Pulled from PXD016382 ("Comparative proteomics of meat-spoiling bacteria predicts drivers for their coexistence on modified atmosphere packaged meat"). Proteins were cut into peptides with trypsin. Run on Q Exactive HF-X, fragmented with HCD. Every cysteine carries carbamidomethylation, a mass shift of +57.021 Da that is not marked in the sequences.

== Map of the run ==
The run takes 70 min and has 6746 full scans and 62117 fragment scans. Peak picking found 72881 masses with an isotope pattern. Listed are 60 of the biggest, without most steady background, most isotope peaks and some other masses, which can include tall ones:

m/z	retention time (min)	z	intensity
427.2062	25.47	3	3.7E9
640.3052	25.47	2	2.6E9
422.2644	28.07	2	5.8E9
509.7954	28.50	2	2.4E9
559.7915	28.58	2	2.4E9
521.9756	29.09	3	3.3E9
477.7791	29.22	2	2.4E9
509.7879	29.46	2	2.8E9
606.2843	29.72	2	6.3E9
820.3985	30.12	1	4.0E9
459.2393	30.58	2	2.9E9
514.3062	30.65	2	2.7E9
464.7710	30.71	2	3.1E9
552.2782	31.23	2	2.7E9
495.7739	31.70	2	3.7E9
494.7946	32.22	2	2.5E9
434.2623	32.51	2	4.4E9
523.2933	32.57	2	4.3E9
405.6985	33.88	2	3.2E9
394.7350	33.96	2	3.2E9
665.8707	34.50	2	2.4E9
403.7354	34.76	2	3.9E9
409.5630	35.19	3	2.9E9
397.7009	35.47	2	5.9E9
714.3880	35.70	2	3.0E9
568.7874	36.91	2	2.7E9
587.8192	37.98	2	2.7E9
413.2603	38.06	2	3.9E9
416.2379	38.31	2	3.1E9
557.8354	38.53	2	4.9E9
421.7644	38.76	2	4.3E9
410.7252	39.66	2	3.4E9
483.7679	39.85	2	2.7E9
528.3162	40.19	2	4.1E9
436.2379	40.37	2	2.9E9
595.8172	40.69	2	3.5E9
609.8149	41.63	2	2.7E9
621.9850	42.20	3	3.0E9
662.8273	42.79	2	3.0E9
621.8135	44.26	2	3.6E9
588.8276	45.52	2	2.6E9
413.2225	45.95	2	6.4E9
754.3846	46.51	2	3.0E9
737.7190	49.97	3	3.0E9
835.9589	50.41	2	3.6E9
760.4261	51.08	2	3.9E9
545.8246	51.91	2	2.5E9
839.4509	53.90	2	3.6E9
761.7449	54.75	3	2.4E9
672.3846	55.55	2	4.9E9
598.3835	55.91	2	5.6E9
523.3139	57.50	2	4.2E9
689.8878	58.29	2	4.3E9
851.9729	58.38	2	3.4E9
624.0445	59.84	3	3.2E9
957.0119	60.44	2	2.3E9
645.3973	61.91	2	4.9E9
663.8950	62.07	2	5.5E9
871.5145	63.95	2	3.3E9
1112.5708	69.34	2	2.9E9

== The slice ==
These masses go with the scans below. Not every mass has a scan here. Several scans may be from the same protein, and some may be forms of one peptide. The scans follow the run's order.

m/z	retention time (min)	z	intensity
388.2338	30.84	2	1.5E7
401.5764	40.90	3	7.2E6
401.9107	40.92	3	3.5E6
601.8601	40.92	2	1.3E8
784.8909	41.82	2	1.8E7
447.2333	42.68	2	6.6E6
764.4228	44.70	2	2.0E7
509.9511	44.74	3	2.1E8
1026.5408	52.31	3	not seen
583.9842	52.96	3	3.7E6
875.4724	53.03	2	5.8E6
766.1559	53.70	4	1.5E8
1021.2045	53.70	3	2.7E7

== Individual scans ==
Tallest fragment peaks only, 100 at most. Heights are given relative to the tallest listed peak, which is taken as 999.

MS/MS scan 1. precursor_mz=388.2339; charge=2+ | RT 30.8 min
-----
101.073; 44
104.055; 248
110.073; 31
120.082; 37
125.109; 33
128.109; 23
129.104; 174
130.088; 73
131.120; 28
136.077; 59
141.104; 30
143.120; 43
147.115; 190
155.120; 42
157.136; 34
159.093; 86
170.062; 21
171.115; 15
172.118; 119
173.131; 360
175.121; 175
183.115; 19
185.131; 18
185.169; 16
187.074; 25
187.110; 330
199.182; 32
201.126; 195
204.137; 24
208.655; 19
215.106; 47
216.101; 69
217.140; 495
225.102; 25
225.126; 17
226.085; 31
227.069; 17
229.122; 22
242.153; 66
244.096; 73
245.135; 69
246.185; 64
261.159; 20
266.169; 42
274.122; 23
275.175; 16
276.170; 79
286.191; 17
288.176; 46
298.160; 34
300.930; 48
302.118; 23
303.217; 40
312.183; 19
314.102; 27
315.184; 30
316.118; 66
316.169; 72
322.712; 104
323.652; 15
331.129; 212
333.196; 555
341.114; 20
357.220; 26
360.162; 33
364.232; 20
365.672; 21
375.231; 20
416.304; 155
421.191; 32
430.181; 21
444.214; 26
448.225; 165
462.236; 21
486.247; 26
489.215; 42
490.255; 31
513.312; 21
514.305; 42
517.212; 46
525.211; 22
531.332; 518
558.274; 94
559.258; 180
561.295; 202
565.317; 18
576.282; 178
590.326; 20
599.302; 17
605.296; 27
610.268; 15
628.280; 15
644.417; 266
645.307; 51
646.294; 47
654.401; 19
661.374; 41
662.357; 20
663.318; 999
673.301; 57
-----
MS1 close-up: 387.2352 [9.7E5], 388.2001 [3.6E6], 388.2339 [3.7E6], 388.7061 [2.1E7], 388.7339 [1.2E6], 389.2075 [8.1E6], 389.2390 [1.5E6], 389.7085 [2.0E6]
First choice: not identified

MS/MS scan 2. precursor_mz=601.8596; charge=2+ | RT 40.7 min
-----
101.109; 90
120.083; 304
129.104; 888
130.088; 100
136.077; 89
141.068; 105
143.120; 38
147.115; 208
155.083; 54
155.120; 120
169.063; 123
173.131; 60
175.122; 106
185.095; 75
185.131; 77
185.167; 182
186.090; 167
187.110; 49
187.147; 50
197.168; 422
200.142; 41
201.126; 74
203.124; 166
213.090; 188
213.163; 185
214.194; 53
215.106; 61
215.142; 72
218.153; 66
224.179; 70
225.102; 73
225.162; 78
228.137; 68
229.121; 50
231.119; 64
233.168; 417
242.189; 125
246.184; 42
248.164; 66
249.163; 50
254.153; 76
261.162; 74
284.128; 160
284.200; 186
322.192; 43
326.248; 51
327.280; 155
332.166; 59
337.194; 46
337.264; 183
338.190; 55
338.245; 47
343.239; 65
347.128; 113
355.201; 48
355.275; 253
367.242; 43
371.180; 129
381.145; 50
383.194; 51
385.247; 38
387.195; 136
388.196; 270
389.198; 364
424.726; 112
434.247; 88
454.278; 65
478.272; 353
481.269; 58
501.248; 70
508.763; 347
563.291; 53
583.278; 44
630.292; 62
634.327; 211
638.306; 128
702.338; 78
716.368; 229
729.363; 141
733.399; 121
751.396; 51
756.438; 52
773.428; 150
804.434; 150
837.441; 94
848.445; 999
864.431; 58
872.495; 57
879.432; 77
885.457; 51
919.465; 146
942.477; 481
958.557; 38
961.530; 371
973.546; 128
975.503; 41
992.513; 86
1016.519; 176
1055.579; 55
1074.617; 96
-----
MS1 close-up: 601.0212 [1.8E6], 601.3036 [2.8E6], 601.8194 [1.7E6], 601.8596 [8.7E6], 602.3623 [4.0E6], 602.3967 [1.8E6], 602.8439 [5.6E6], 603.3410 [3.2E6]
First choice: KIIPLCPYAK [very strong]
Protein: N-acetyltransferase (CKN69_00025, A0A2R7ZX64)
Explained peaks:
mz,ion
101.109,a1
129.104,y1-H2O
130.088,y1-NH3
136.077,immonium Y
147.115,y1
200.142,y2-H2O
201.126,y2-NH3
214.194,a2
218.153,y2
224.179,b2-H2O
225.162,b2-NH3
242.189,b2
327.280,a3
332.166,internal-PYA
337.264,b3-H2O
338.245,b3-NH3
355.275,b3
371.180,internal-PLC
424.726,y7 2+
478.272,y4
481.269,y8 2+
638.306,y5
702.338,internal-PLCPYA
751.396,y6
848.445,y7
961.530,y8
1074.617,y9
Further peaks fit a co-eluting peptide: ANPDAVAEWTK (2+, m/z 601.30): b2 186.090, y2 248.164, y3 434.247, y4 563.291, y5 634.327, y6 733.399, y7 804.434, y8 919.465, y9 1016.519

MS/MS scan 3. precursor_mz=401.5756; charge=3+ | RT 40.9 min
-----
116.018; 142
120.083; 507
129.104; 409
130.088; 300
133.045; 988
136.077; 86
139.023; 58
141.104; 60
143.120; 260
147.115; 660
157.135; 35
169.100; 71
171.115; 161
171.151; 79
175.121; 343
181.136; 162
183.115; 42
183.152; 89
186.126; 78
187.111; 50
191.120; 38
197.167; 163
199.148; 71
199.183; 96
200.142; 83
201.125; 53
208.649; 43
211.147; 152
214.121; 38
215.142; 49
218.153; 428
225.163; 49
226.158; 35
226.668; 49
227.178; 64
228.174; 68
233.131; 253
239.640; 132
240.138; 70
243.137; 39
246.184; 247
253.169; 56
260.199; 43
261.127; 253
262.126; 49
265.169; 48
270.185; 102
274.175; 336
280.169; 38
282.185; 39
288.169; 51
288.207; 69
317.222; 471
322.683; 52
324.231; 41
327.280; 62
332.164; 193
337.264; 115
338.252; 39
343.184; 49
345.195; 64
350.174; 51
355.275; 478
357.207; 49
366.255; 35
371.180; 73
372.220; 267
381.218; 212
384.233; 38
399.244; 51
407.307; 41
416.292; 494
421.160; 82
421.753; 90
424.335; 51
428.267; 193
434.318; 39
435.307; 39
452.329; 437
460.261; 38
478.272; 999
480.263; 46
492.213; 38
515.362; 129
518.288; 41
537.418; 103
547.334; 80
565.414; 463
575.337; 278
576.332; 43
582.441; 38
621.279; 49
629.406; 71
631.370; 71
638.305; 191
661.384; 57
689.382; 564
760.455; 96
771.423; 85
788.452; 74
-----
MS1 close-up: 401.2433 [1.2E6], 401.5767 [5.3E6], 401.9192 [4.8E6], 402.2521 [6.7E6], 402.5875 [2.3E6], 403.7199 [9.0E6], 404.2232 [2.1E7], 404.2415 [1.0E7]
The same neutral mass as scan 2, in a different charge state and at about the same time. Shared peaks include that scan's b3, y1, y2, y4 and y5.
First choice: KIIPLCPYAK [very strong]
Protein: N-acetyltransferase (CKN69_00025, A0A2R7ZX64)
Explained peaks:
mz,ion
129.104,y1-H2O
130.088,y1-NH3
133.045,immonium C(cam)
136.077,immonium Y
147.115,y1
200.142,y2-H2O
201.125,y2-NH3
218.153,y2
225.163,b2-NH3
226.668,b4 2+
239.640,y4 2+
324.231,internal-IIP
327.280,a3
332.164,internal-PYA
337.264,b3-H2O
338.252,b3-NH3
355.275,b3
371.180,internal-PLC
381.218,y3
421.160,internal-CPY
424.335,a4
434.318,b4-H2O
435.307,b4-NH3
452.329,b4
460.261,y4-H2O
478.272,y4
537.418,a5
565.414,b5
621.279,y5-NH3
638.305,y5
Further peaks fit a co-eluting peptide: LRGTFNVVAVK (3+, m/z 401.92): y2 246.184, y3 317.222, y4 416.292, b4 428.267, y5 515.362, b5 575.337, y6 629.406, b6 689.382, b7 788.452

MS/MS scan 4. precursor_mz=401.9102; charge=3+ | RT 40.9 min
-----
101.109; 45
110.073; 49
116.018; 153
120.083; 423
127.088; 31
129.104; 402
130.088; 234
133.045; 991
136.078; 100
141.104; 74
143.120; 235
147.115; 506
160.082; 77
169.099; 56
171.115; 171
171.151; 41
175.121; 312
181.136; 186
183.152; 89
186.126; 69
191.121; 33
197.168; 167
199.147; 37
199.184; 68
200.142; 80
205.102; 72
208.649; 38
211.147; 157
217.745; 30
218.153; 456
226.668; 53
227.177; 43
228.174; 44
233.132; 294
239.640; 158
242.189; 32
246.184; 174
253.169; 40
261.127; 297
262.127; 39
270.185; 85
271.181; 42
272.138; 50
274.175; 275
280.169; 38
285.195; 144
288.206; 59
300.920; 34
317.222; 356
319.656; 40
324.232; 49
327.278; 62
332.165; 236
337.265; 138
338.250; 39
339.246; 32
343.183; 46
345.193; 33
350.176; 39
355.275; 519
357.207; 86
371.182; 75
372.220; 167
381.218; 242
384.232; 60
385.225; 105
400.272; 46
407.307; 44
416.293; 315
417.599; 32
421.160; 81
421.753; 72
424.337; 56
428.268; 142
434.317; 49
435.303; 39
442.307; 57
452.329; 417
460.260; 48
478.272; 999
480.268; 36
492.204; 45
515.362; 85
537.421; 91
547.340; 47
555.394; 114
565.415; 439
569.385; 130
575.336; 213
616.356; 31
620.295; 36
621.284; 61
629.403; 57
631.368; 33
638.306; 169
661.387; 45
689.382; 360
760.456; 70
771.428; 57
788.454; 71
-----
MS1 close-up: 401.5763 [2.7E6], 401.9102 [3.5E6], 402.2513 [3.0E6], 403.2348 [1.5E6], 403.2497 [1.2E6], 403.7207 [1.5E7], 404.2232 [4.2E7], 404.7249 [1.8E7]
First choice: KIIPLCPYAK via the M+1 peak [very strong]
Protein: N-acetyltransferase (CKN69_00025, A0A2R7ZX64)
Explained peaks:
mz,ion
101.109,a1
129.104,y1-H2O
130.088,y1-NH3
133.045,immonium C(cam)
136.078,immonium Y
147.115,y1
200.142,y2-H2O
218.153,y2
226.668,b4 2+
239.640,y4 2+
242.189,b2
319.656,y5 2+
324.232,internal-IIP
327.278,a3
332.165,internal-PYA
337.265,b3-H2O
338.250,b3-NH3
355.275,b3
371.182,internal-PLC
381.218,y3
421.160,internal-CPY
424.337,a4
434.317,b4-H2O
435.303,b4-NH3
452.329,b4
460.260,y4-H2O
478.272,y4
537.421,a5
565.415,b5
621.284,y5-NH3
638.306,y5

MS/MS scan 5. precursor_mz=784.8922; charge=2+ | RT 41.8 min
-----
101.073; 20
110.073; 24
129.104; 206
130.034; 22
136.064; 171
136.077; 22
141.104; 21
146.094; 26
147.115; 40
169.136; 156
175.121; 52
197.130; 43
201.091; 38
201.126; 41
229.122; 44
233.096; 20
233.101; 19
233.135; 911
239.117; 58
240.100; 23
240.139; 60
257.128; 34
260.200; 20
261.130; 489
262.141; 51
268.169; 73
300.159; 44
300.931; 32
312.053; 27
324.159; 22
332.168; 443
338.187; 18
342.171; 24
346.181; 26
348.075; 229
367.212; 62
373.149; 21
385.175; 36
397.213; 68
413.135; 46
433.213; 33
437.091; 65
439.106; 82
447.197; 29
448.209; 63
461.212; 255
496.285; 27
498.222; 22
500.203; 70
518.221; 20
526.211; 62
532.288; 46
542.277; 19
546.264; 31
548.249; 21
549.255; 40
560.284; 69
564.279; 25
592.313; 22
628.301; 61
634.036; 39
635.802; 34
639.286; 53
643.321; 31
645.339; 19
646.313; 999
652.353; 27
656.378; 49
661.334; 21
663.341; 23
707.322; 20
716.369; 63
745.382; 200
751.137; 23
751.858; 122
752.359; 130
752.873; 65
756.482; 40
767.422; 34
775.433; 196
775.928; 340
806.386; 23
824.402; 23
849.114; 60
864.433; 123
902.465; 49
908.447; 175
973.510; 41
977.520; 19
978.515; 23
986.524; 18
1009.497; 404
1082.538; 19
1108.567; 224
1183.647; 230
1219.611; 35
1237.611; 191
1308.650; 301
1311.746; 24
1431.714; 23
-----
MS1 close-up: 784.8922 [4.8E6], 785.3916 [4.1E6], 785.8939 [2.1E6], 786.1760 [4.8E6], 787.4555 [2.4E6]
First choice: M[+15.9949]IAEVTYVPTGEDK [very strong]
Protein: N-acetyltransferase (CKN69_00025, A0A2R7ZX64)
Explained peaks:
mz,ion
129.104,y1-H2O
136.077,immonium Y
147.115,y1
197.130,b2-CH4SO
201.091,internal-AE
201.126,internal-VT
229.122,internal-EV
233.135,a2
261.130,b2
262.141,y2
268.169,b3-CH4SO
300.159,internal-AEV
332.168,b3
385.175,internal-PTGE
397.213,b4-CH4SO
448.209,y4
461.212,b4
496.285,b5-CH4SO
500.203,internal-PTGED
532.288,a5
549.255,y5
560.284,b5
628.301,y6-H2O
643.321,b6-H2O
646.313,y6
661.334,b6
745.382,y7
806.386,b7-H2O
824.402,b7
908.447,y8
1009.497,y9
1108.567,y10
1219.611,y11-H2O
1237.611,y11
1308.650,y12

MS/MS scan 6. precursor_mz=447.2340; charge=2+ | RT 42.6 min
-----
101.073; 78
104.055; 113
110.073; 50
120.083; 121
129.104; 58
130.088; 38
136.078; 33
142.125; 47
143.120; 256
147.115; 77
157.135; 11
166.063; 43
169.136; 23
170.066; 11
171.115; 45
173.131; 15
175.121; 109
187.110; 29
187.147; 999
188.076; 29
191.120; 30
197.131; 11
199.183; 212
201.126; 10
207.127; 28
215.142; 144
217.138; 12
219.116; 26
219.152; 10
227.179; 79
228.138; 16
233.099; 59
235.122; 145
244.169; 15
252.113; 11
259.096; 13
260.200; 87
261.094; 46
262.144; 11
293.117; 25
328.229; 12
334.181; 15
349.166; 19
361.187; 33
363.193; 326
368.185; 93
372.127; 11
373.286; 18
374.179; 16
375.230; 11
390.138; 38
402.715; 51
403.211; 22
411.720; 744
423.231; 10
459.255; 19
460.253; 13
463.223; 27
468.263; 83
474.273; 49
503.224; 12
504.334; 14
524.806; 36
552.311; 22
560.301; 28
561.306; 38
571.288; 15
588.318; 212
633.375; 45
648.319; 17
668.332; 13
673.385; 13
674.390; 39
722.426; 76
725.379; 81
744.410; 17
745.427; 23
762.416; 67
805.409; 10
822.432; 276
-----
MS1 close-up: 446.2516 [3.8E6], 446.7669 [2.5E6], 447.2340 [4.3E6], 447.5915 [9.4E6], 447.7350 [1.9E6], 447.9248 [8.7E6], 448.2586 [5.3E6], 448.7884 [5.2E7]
First choice: MEEMILK [strong]
Protein: Lactate dehydrogenase (CKN69_11230, A0A2R8A0V6)
Explained peaks:
mz,ion
104.055,immonium M
129.104,y1-H2O
130.088,y1-NH3
147.115,y1
233.099,a2
260.200,y2
261.094,b2
372.127,b3-H2O
373.286,y3
390.138,b3
504.334,y4
633.375,y5
744.410,y6-H2O
762.416,y6

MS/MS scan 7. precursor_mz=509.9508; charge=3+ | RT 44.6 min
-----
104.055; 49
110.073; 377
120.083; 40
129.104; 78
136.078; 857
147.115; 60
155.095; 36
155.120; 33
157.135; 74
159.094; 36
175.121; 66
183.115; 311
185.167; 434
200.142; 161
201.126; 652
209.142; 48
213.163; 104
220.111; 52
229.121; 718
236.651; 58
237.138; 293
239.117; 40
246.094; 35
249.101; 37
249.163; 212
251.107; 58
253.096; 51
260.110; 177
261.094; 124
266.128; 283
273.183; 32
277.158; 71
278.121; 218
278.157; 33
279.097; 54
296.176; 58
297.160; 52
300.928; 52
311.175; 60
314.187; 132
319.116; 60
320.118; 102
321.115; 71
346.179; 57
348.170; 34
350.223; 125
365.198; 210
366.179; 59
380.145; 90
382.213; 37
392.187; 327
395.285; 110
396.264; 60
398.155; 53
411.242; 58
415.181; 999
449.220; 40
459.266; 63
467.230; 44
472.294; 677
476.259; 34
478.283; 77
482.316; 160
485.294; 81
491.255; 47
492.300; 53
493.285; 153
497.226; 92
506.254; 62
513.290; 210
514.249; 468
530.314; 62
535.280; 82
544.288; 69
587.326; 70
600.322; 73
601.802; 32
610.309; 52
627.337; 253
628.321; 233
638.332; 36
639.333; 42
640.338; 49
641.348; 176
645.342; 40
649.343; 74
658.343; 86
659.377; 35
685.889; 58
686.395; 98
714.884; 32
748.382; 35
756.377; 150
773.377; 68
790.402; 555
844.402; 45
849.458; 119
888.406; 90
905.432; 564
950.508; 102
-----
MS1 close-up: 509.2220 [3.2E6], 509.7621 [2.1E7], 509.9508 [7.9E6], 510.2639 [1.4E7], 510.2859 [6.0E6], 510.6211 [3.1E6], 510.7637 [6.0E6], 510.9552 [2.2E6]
First choice: VILDHTYVDPSLR [very strong]
Protein: N-acetyltransferase (CKN69_00025, A0A2R7ZX64)
Explained peaks:
mz,ion
110.073,immonium H
136.078,immonium Y
175.121,y1
185.167,a2
213.163,b2
236.651,y4 2+
467.230,internal-LDHT
472.294,y4
535.280,y9-H2O 2+
544.288,y9 2+
587.326,y5
601.802,y10 2+
649.343,y11-H2O 2+
658.343,y11 2+
686.395,y6
714.884,y12 2+
849.458,y7
950.508,y8

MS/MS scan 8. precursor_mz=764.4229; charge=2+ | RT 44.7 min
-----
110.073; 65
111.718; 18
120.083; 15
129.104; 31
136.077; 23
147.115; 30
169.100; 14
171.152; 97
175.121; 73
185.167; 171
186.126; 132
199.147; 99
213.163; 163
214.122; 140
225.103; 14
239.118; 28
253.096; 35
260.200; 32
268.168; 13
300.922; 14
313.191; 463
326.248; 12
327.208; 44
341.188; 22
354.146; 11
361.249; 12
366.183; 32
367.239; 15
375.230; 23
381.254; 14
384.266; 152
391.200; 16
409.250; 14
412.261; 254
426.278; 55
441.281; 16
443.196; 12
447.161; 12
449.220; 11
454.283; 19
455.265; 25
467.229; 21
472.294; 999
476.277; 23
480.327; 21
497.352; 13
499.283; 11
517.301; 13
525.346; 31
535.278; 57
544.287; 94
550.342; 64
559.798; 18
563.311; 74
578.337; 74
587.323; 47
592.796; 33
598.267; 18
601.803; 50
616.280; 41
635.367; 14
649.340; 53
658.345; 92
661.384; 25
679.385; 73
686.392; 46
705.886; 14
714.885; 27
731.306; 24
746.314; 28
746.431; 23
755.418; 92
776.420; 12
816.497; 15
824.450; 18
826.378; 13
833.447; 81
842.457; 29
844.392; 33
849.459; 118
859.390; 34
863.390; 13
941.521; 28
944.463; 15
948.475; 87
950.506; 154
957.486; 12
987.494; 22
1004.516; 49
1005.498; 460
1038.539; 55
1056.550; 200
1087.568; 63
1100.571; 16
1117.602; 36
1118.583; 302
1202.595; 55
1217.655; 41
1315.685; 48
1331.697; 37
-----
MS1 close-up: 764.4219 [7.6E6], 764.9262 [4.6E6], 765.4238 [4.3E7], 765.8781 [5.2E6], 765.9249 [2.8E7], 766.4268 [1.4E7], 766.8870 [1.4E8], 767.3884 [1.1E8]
Same neutral mass as scan 7, at another charge and at about the same time. Shared peaks include scan 7's y5, y6, y7, y8, y9 2+, y10 2+, y11 2+ and y12 2+.
First choice: VILDHTYVDPSLR [very strong]
Protein: N-acetyltransferase (CKN69_00025, A0A2R7ZX64)
Explained peaks:
mz,ion
110.073,immonium H
136.077,immonium Y
175.121,y1
185.167,a2
213.163,b2
225.103,internal-DH-CO
239.118,internal-HT
253.096,internal-DH
326.248,b3
354.146,internal-DHT
366.183,internal-LDH
441.281,b4
454.283,y4-H2O
455.265,y4-NH3
467.229,internal-LDHT
472.294,y4
535.278,y9-H2O 2+
544.287,y9 2+
550.342,a5
578.337,b5
587.323,y5
592.796,y10-H2O 2+
601.803,y10 2+
649.340,y11-H2O 2+
658.345,y11 2+
679.385,b6
686.392,y6
705.886,y12-H2O 2+
714.885,y12 2+
755.418,precursor-H2O 2+
842.457,b7
849.459,y7
941.521,b8
950.506,y8
1038.539,b9-H2O
1056.550,b9
1087.568,y9
1202.595,y10
1315.685,y11
Further peaks fit a co-eluting peptide: VVNVIGNGNVSTDIK (2+, m/z 764.93): y1 147.115, b2 199.147, y2 260.200, b3 313.191, y3 375.230, b4 412.261, y4 476.277, b5 525.346, y5 563.311, y7 776.420, y8 833.447, y10 1004.516, y11 1117.602

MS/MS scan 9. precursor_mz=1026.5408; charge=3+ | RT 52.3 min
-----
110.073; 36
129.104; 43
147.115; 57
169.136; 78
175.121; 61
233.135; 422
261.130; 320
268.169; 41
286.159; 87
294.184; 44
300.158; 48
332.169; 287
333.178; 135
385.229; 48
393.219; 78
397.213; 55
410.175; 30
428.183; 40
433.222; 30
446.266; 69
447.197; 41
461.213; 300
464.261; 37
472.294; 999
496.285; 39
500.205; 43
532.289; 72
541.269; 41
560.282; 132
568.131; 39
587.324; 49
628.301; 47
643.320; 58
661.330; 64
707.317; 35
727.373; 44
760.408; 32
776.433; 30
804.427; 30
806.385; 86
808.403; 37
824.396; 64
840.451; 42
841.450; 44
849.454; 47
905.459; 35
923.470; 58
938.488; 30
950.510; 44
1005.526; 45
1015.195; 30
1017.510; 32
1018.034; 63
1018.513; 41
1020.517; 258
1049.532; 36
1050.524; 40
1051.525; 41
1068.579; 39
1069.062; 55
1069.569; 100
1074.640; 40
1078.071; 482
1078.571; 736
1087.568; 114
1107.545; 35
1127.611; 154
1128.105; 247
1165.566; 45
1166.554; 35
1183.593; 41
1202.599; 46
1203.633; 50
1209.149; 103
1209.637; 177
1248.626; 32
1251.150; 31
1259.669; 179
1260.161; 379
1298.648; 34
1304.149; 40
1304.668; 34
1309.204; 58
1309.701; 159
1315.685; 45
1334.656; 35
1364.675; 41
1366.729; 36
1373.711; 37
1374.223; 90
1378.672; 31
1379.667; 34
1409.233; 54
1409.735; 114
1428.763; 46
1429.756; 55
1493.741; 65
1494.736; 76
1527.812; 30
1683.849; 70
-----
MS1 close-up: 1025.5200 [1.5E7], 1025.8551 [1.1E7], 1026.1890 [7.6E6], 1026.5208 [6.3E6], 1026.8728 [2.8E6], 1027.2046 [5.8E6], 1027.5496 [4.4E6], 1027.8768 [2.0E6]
Against scan 5, the neutral mass is about 1508.83 Da heavier. Recurring here: that scan's b2, b3, b4, b5, b6 and b7.
First choice: M[+15.9949]IAEVTYVPTGEDKVILDHTYVDPSLR [very strong]
Protein: N-acetyltransferase (CKN69_00025, A0A2R7ZX64)
Explained peaks:
mz,ion
110.073,immonium H
175.121,y1
233.135,a2
261.130,b2
268.169,b3-CH4SO
300.158,internal-AEV
332.169,b3
397.213,b4-CH4SO
461.213,b4
472.294,y4
496.285,b5-CH4SO
500.205,internal-PTGED
532.289,a5
560.282,b5
587.324,y5
628.301,internal-PTGEDK
643.320,b6-H2O
661.330,b6
806.385,b7-H2O
824.396,b7
849.454,y7
905.459,b8-H2O
923.470,b8
938.488,b17 2+
950.510,y8
1020.517,b9
1069.062,y19-H2O 2+
1069.569,y9-H2O
1078.071,y19 2+
1078.571,y19 2+ isotope
1087.568,y9
1127.611,y20 2+
1128.105,y20 2+ isotope
1202.599,y10
1209.149,y21 2+
1251.150,y22-NH3 2+
1259.669,y22 2+
1260.161,y22 2+ isotope
1298.648,y11-NH3
1309.204,y23 2+
1309.701,y23 2+ isotope
1315.685,y11
1373.711,y24 2+
1374.223,y24 2+ isotope
1409.233,y25 2+
1409.735,y25 2+ isotope
1428.763,y12
1429.756,y12 isotope
1527.812,y13

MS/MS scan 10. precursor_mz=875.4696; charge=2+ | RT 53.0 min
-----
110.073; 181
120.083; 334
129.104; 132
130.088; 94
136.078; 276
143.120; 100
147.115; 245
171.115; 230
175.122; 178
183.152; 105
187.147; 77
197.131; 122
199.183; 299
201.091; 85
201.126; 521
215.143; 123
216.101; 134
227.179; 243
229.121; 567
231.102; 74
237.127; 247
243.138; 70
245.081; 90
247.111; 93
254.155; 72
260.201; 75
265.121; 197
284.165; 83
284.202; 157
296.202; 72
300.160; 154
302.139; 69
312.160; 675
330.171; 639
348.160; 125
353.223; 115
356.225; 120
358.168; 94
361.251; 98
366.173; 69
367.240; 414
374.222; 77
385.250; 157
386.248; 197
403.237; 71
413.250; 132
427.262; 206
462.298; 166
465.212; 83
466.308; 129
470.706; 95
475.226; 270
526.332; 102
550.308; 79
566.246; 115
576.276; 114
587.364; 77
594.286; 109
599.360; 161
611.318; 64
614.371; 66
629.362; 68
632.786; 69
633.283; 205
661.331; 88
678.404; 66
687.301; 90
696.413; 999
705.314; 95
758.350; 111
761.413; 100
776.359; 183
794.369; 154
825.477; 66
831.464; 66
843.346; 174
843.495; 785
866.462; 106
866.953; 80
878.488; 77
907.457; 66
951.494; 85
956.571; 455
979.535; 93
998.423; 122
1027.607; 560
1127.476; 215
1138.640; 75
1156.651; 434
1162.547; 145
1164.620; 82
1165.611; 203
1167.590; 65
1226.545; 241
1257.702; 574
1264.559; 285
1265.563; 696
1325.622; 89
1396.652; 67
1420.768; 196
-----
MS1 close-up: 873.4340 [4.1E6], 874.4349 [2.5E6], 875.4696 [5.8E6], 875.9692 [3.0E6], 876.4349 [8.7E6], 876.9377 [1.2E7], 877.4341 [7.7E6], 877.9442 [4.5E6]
First choice: DLTYTEAIFPHTTLK [very strong]
Protein: Lactate dehydrogenase (CKN69_11230, A0A2R8A0V6)
Explained peaks:
mz,ion
110.073,immonium H
120.083,immonium F
129.104,y1-H2O
130.088,y1-NH3
136.078,immonium Y
147.115,y1
187.147,internal-LT-CO
197.131,internal-LT-H2O
201.091,internal-EA
201.126,a2
215.143,internal-LT
229.121,b2
231.102,internal-TE
237.127,internal-TY-CO
247.111,internal-TY-H2O
260.201,y2
265.121,internal-TY
302.139,internal-TEA
312.160,b3-H2O
330.171,b3
348.160,internal-TYT-H2O
361.251,y3
366.173,internal-TYT
462.298,y4
475.226,b4-H2O
550.308,internal-PHTTL
576.276,b5-H2O
594.286,b5
599.360,y5
678.404,y6-H2O
696.413,y6
705.314,b6-H2O
761.413,y13 2+
776.359,b7-H2O
794.369,b7
825.477,y7-H2O
866.462,precursor-H2O 2+
866.953,precursor-NH3 2+
907.457,b8
956.571,y8
1027.607,y9
1138.640,y10-H2O
1156.651,y10
1257.702,y11
1420.768,y12

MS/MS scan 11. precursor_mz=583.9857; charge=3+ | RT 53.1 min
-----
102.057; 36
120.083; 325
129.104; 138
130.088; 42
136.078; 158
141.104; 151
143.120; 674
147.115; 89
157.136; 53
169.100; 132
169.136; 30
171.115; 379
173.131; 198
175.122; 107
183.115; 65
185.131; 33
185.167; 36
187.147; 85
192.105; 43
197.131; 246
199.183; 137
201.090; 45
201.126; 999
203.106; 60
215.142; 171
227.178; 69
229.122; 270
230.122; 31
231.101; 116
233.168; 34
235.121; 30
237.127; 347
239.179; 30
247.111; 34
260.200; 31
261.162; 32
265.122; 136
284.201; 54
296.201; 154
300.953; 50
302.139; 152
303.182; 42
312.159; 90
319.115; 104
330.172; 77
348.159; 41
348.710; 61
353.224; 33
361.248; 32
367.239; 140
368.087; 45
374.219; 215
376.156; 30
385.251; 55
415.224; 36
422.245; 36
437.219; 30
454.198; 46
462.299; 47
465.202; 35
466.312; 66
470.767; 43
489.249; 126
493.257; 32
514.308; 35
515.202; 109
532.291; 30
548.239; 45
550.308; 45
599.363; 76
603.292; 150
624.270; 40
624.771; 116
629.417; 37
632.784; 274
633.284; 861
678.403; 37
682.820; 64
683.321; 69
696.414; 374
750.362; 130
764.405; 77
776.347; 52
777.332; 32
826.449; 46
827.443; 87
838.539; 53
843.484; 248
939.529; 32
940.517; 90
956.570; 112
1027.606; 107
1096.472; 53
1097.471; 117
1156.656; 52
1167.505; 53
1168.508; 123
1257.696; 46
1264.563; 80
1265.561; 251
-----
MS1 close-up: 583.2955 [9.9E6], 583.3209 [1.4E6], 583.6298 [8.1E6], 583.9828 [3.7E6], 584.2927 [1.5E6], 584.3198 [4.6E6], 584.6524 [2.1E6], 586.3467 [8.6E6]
Same neutral mass as scan 10, in a different charge state and at about the same time. Recurring here: scan 10's y3, y4, y5, y6, y8, y9, y10 and y11.
First choice: DLTYTEAIFPHTTLK [strong]
Protein: Lactate dehydrogenase (CKN69_11230, A0A2R8A0V6)
Explained peaks:
mz,ion
102.057,immonium E
120.083,immonium F
129.104,y1-H2O
130.088,y1-NH3
136.078,immonium Y
147.115,y1
201.126,a2
229.122,b2
260.200,y2
302.139,internal-TEA
312.159,b3-H2O
330.172,b3
348.710,y6 2+
361.248,y3
415.224,internal-TEAI
422.245,y7 2+
437.219,internal-PHTT
462.299,y4
465.202,internal-YTEA
514.308,y9 2+
550.308,internal-PHTTL
599.363,y5
678.403,y6-H2O
696.414,y6
843.484,y7
956.570,y8
1027.606,y9
1156.656,y10
1257.696,y11

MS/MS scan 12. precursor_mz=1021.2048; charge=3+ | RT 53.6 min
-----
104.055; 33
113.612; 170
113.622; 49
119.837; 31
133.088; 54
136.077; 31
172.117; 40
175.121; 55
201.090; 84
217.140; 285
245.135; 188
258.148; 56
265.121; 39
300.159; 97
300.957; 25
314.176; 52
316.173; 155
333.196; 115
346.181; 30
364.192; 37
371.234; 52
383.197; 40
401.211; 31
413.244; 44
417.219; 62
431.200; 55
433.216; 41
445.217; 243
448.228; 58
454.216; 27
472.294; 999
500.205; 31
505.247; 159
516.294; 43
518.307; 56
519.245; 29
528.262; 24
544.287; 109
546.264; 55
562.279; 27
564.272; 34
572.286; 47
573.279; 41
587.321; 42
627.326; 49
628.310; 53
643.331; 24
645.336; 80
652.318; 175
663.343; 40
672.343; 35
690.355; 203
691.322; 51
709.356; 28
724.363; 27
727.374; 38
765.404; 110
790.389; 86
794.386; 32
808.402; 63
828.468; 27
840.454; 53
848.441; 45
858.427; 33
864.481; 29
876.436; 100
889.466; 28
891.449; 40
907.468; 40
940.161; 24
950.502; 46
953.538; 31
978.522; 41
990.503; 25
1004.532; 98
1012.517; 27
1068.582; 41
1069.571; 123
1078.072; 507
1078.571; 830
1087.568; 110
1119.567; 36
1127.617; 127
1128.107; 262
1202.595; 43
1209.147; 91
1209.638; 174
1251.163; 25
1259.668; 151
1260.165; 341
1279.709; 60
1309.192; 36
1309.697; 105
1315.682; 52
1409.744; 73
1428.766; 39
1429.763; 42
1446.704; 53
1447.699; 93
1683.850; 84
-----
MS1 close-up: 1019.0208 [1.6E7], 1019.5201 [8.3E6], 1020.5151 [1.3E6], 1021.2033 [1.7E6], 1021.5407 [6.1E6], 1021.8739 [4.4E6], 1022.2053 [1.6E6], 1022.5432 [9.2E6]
Against scan 9, the neutral mass is about 16.01 Da lighter. Shared peaks include scan 9's y9, y10, y11, y12, y19 2+, y21 2+, y22 2+ and y23 2+. Shifted by that mass: that scan's b5 to 544.287, b6 to 645.336, b7 to 808.402, b8 to 907.468.
First choice: MIAEVTYVPTGEDKVILDHTYVDPSLR [very strong]
Protein: N-acetyltransferase (CKN69_00025, A0A2R7ZX64)
Explained peaks:
mz,ion
104.055,immonium M
136.077,immonium Y
175.121,y1
217.140,a2
245.135,b2
300.159,internal-AEV
314.176,internal-IAE
316.173,b3
346.181,internal-VTY-H2O
364.192,internal-VTY
401.211,internal-AEVT
413.244,internal-IAEV
417.219,a4
445.217,b4
472.294,y4
500.205,internal-PTGED
516.294,a5
544.287,b5
587.321,y5
627.326,b6-H2O
645.336,b6
790.389,b7-H2O
808.402,b7
828.468,y14 2+
889.466,b8-H2O
907.468,b8
950.502,y8
1004.532,b9
1078.072,y19 2+
1078.571,y19 2+ isotope
1087.568,y9
1202.595,y10
1209.147,y21 2+
1209.638,y21 2+ isotope
1259.668,y22 2+
1260.165,y22 2+ isotope
1309.192,y23 2+
1309.697,y23 2+ isotope
1315.682,y11
1428.766,y12
1429.763,y12 isotope

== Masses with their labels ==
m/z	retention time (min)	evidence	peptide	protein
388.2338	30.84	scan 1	unknown	-
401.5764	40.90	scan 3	KIIPLCPYAK	N-acetyltransferase (A0A2R7ZX64)
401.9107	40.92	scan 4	KIIPLCPYAK via the M+1 peak	N-acetyltransferase (A0A2R7ZX64)
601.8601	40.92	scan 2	KIIPLCPYAK	N-acetyltransferase (A0A2R7ZX64)
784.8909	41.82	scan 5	M[+15.9949]IAEVTYVPTGEDK	N-acetyltransferase (A0A2R7ZX64)
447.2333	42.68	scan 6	MEEMILK	Lactate dehydrogenase (A0A2R8A0V6)
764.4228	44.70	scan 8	VILDHTYVDPSLR	N-acetyltransferase (A0A2R7ZX64)
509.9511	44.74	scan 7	VILDHTYVDPSLR	N-acetyltransferase (A0A2R7ZX64)
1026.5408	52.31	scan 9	M[+15.9949]IAEVTYVPTGEDKVILDHTYVDPSLR	N-acetyltransferase (A0A2R7ZX64)
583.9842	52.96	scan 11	DLTYTEAIFPHTTLK	Lactate dehydrogenase (A0A2R8A0V6)
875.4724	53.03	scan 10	DLTYTEAIFPHTTLK	Lactate dehydrogenase (A0A2R8A0V6)
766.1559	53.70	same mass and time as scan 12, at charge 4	MIAEVTYVPTGEDKVILDHTYVDPSLR	N-acetyltransferase (A0A2R7ZX64)
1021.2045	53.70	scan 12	MIAEVTYVPTGEDKVILDHTYVDPSLR	N-acetyltransferase (A0A2R7ZX64)

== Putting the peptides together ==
- Scans 2, 3, 4, 5, 7, 8, 9 and 12: 4 peptides of N-acetyltransferase (CKN69_00025, A0A2R7ZX64). These scans cover residues 19-45 and 67-76 of its 90 residues.
- Scans 6, 10 and 11: 2 peptides of Lactate dehydrogenase (CKN69_11230, A0A2R8A0V6). These scans cover residues 49-63 and 215-221 of its 315 residues.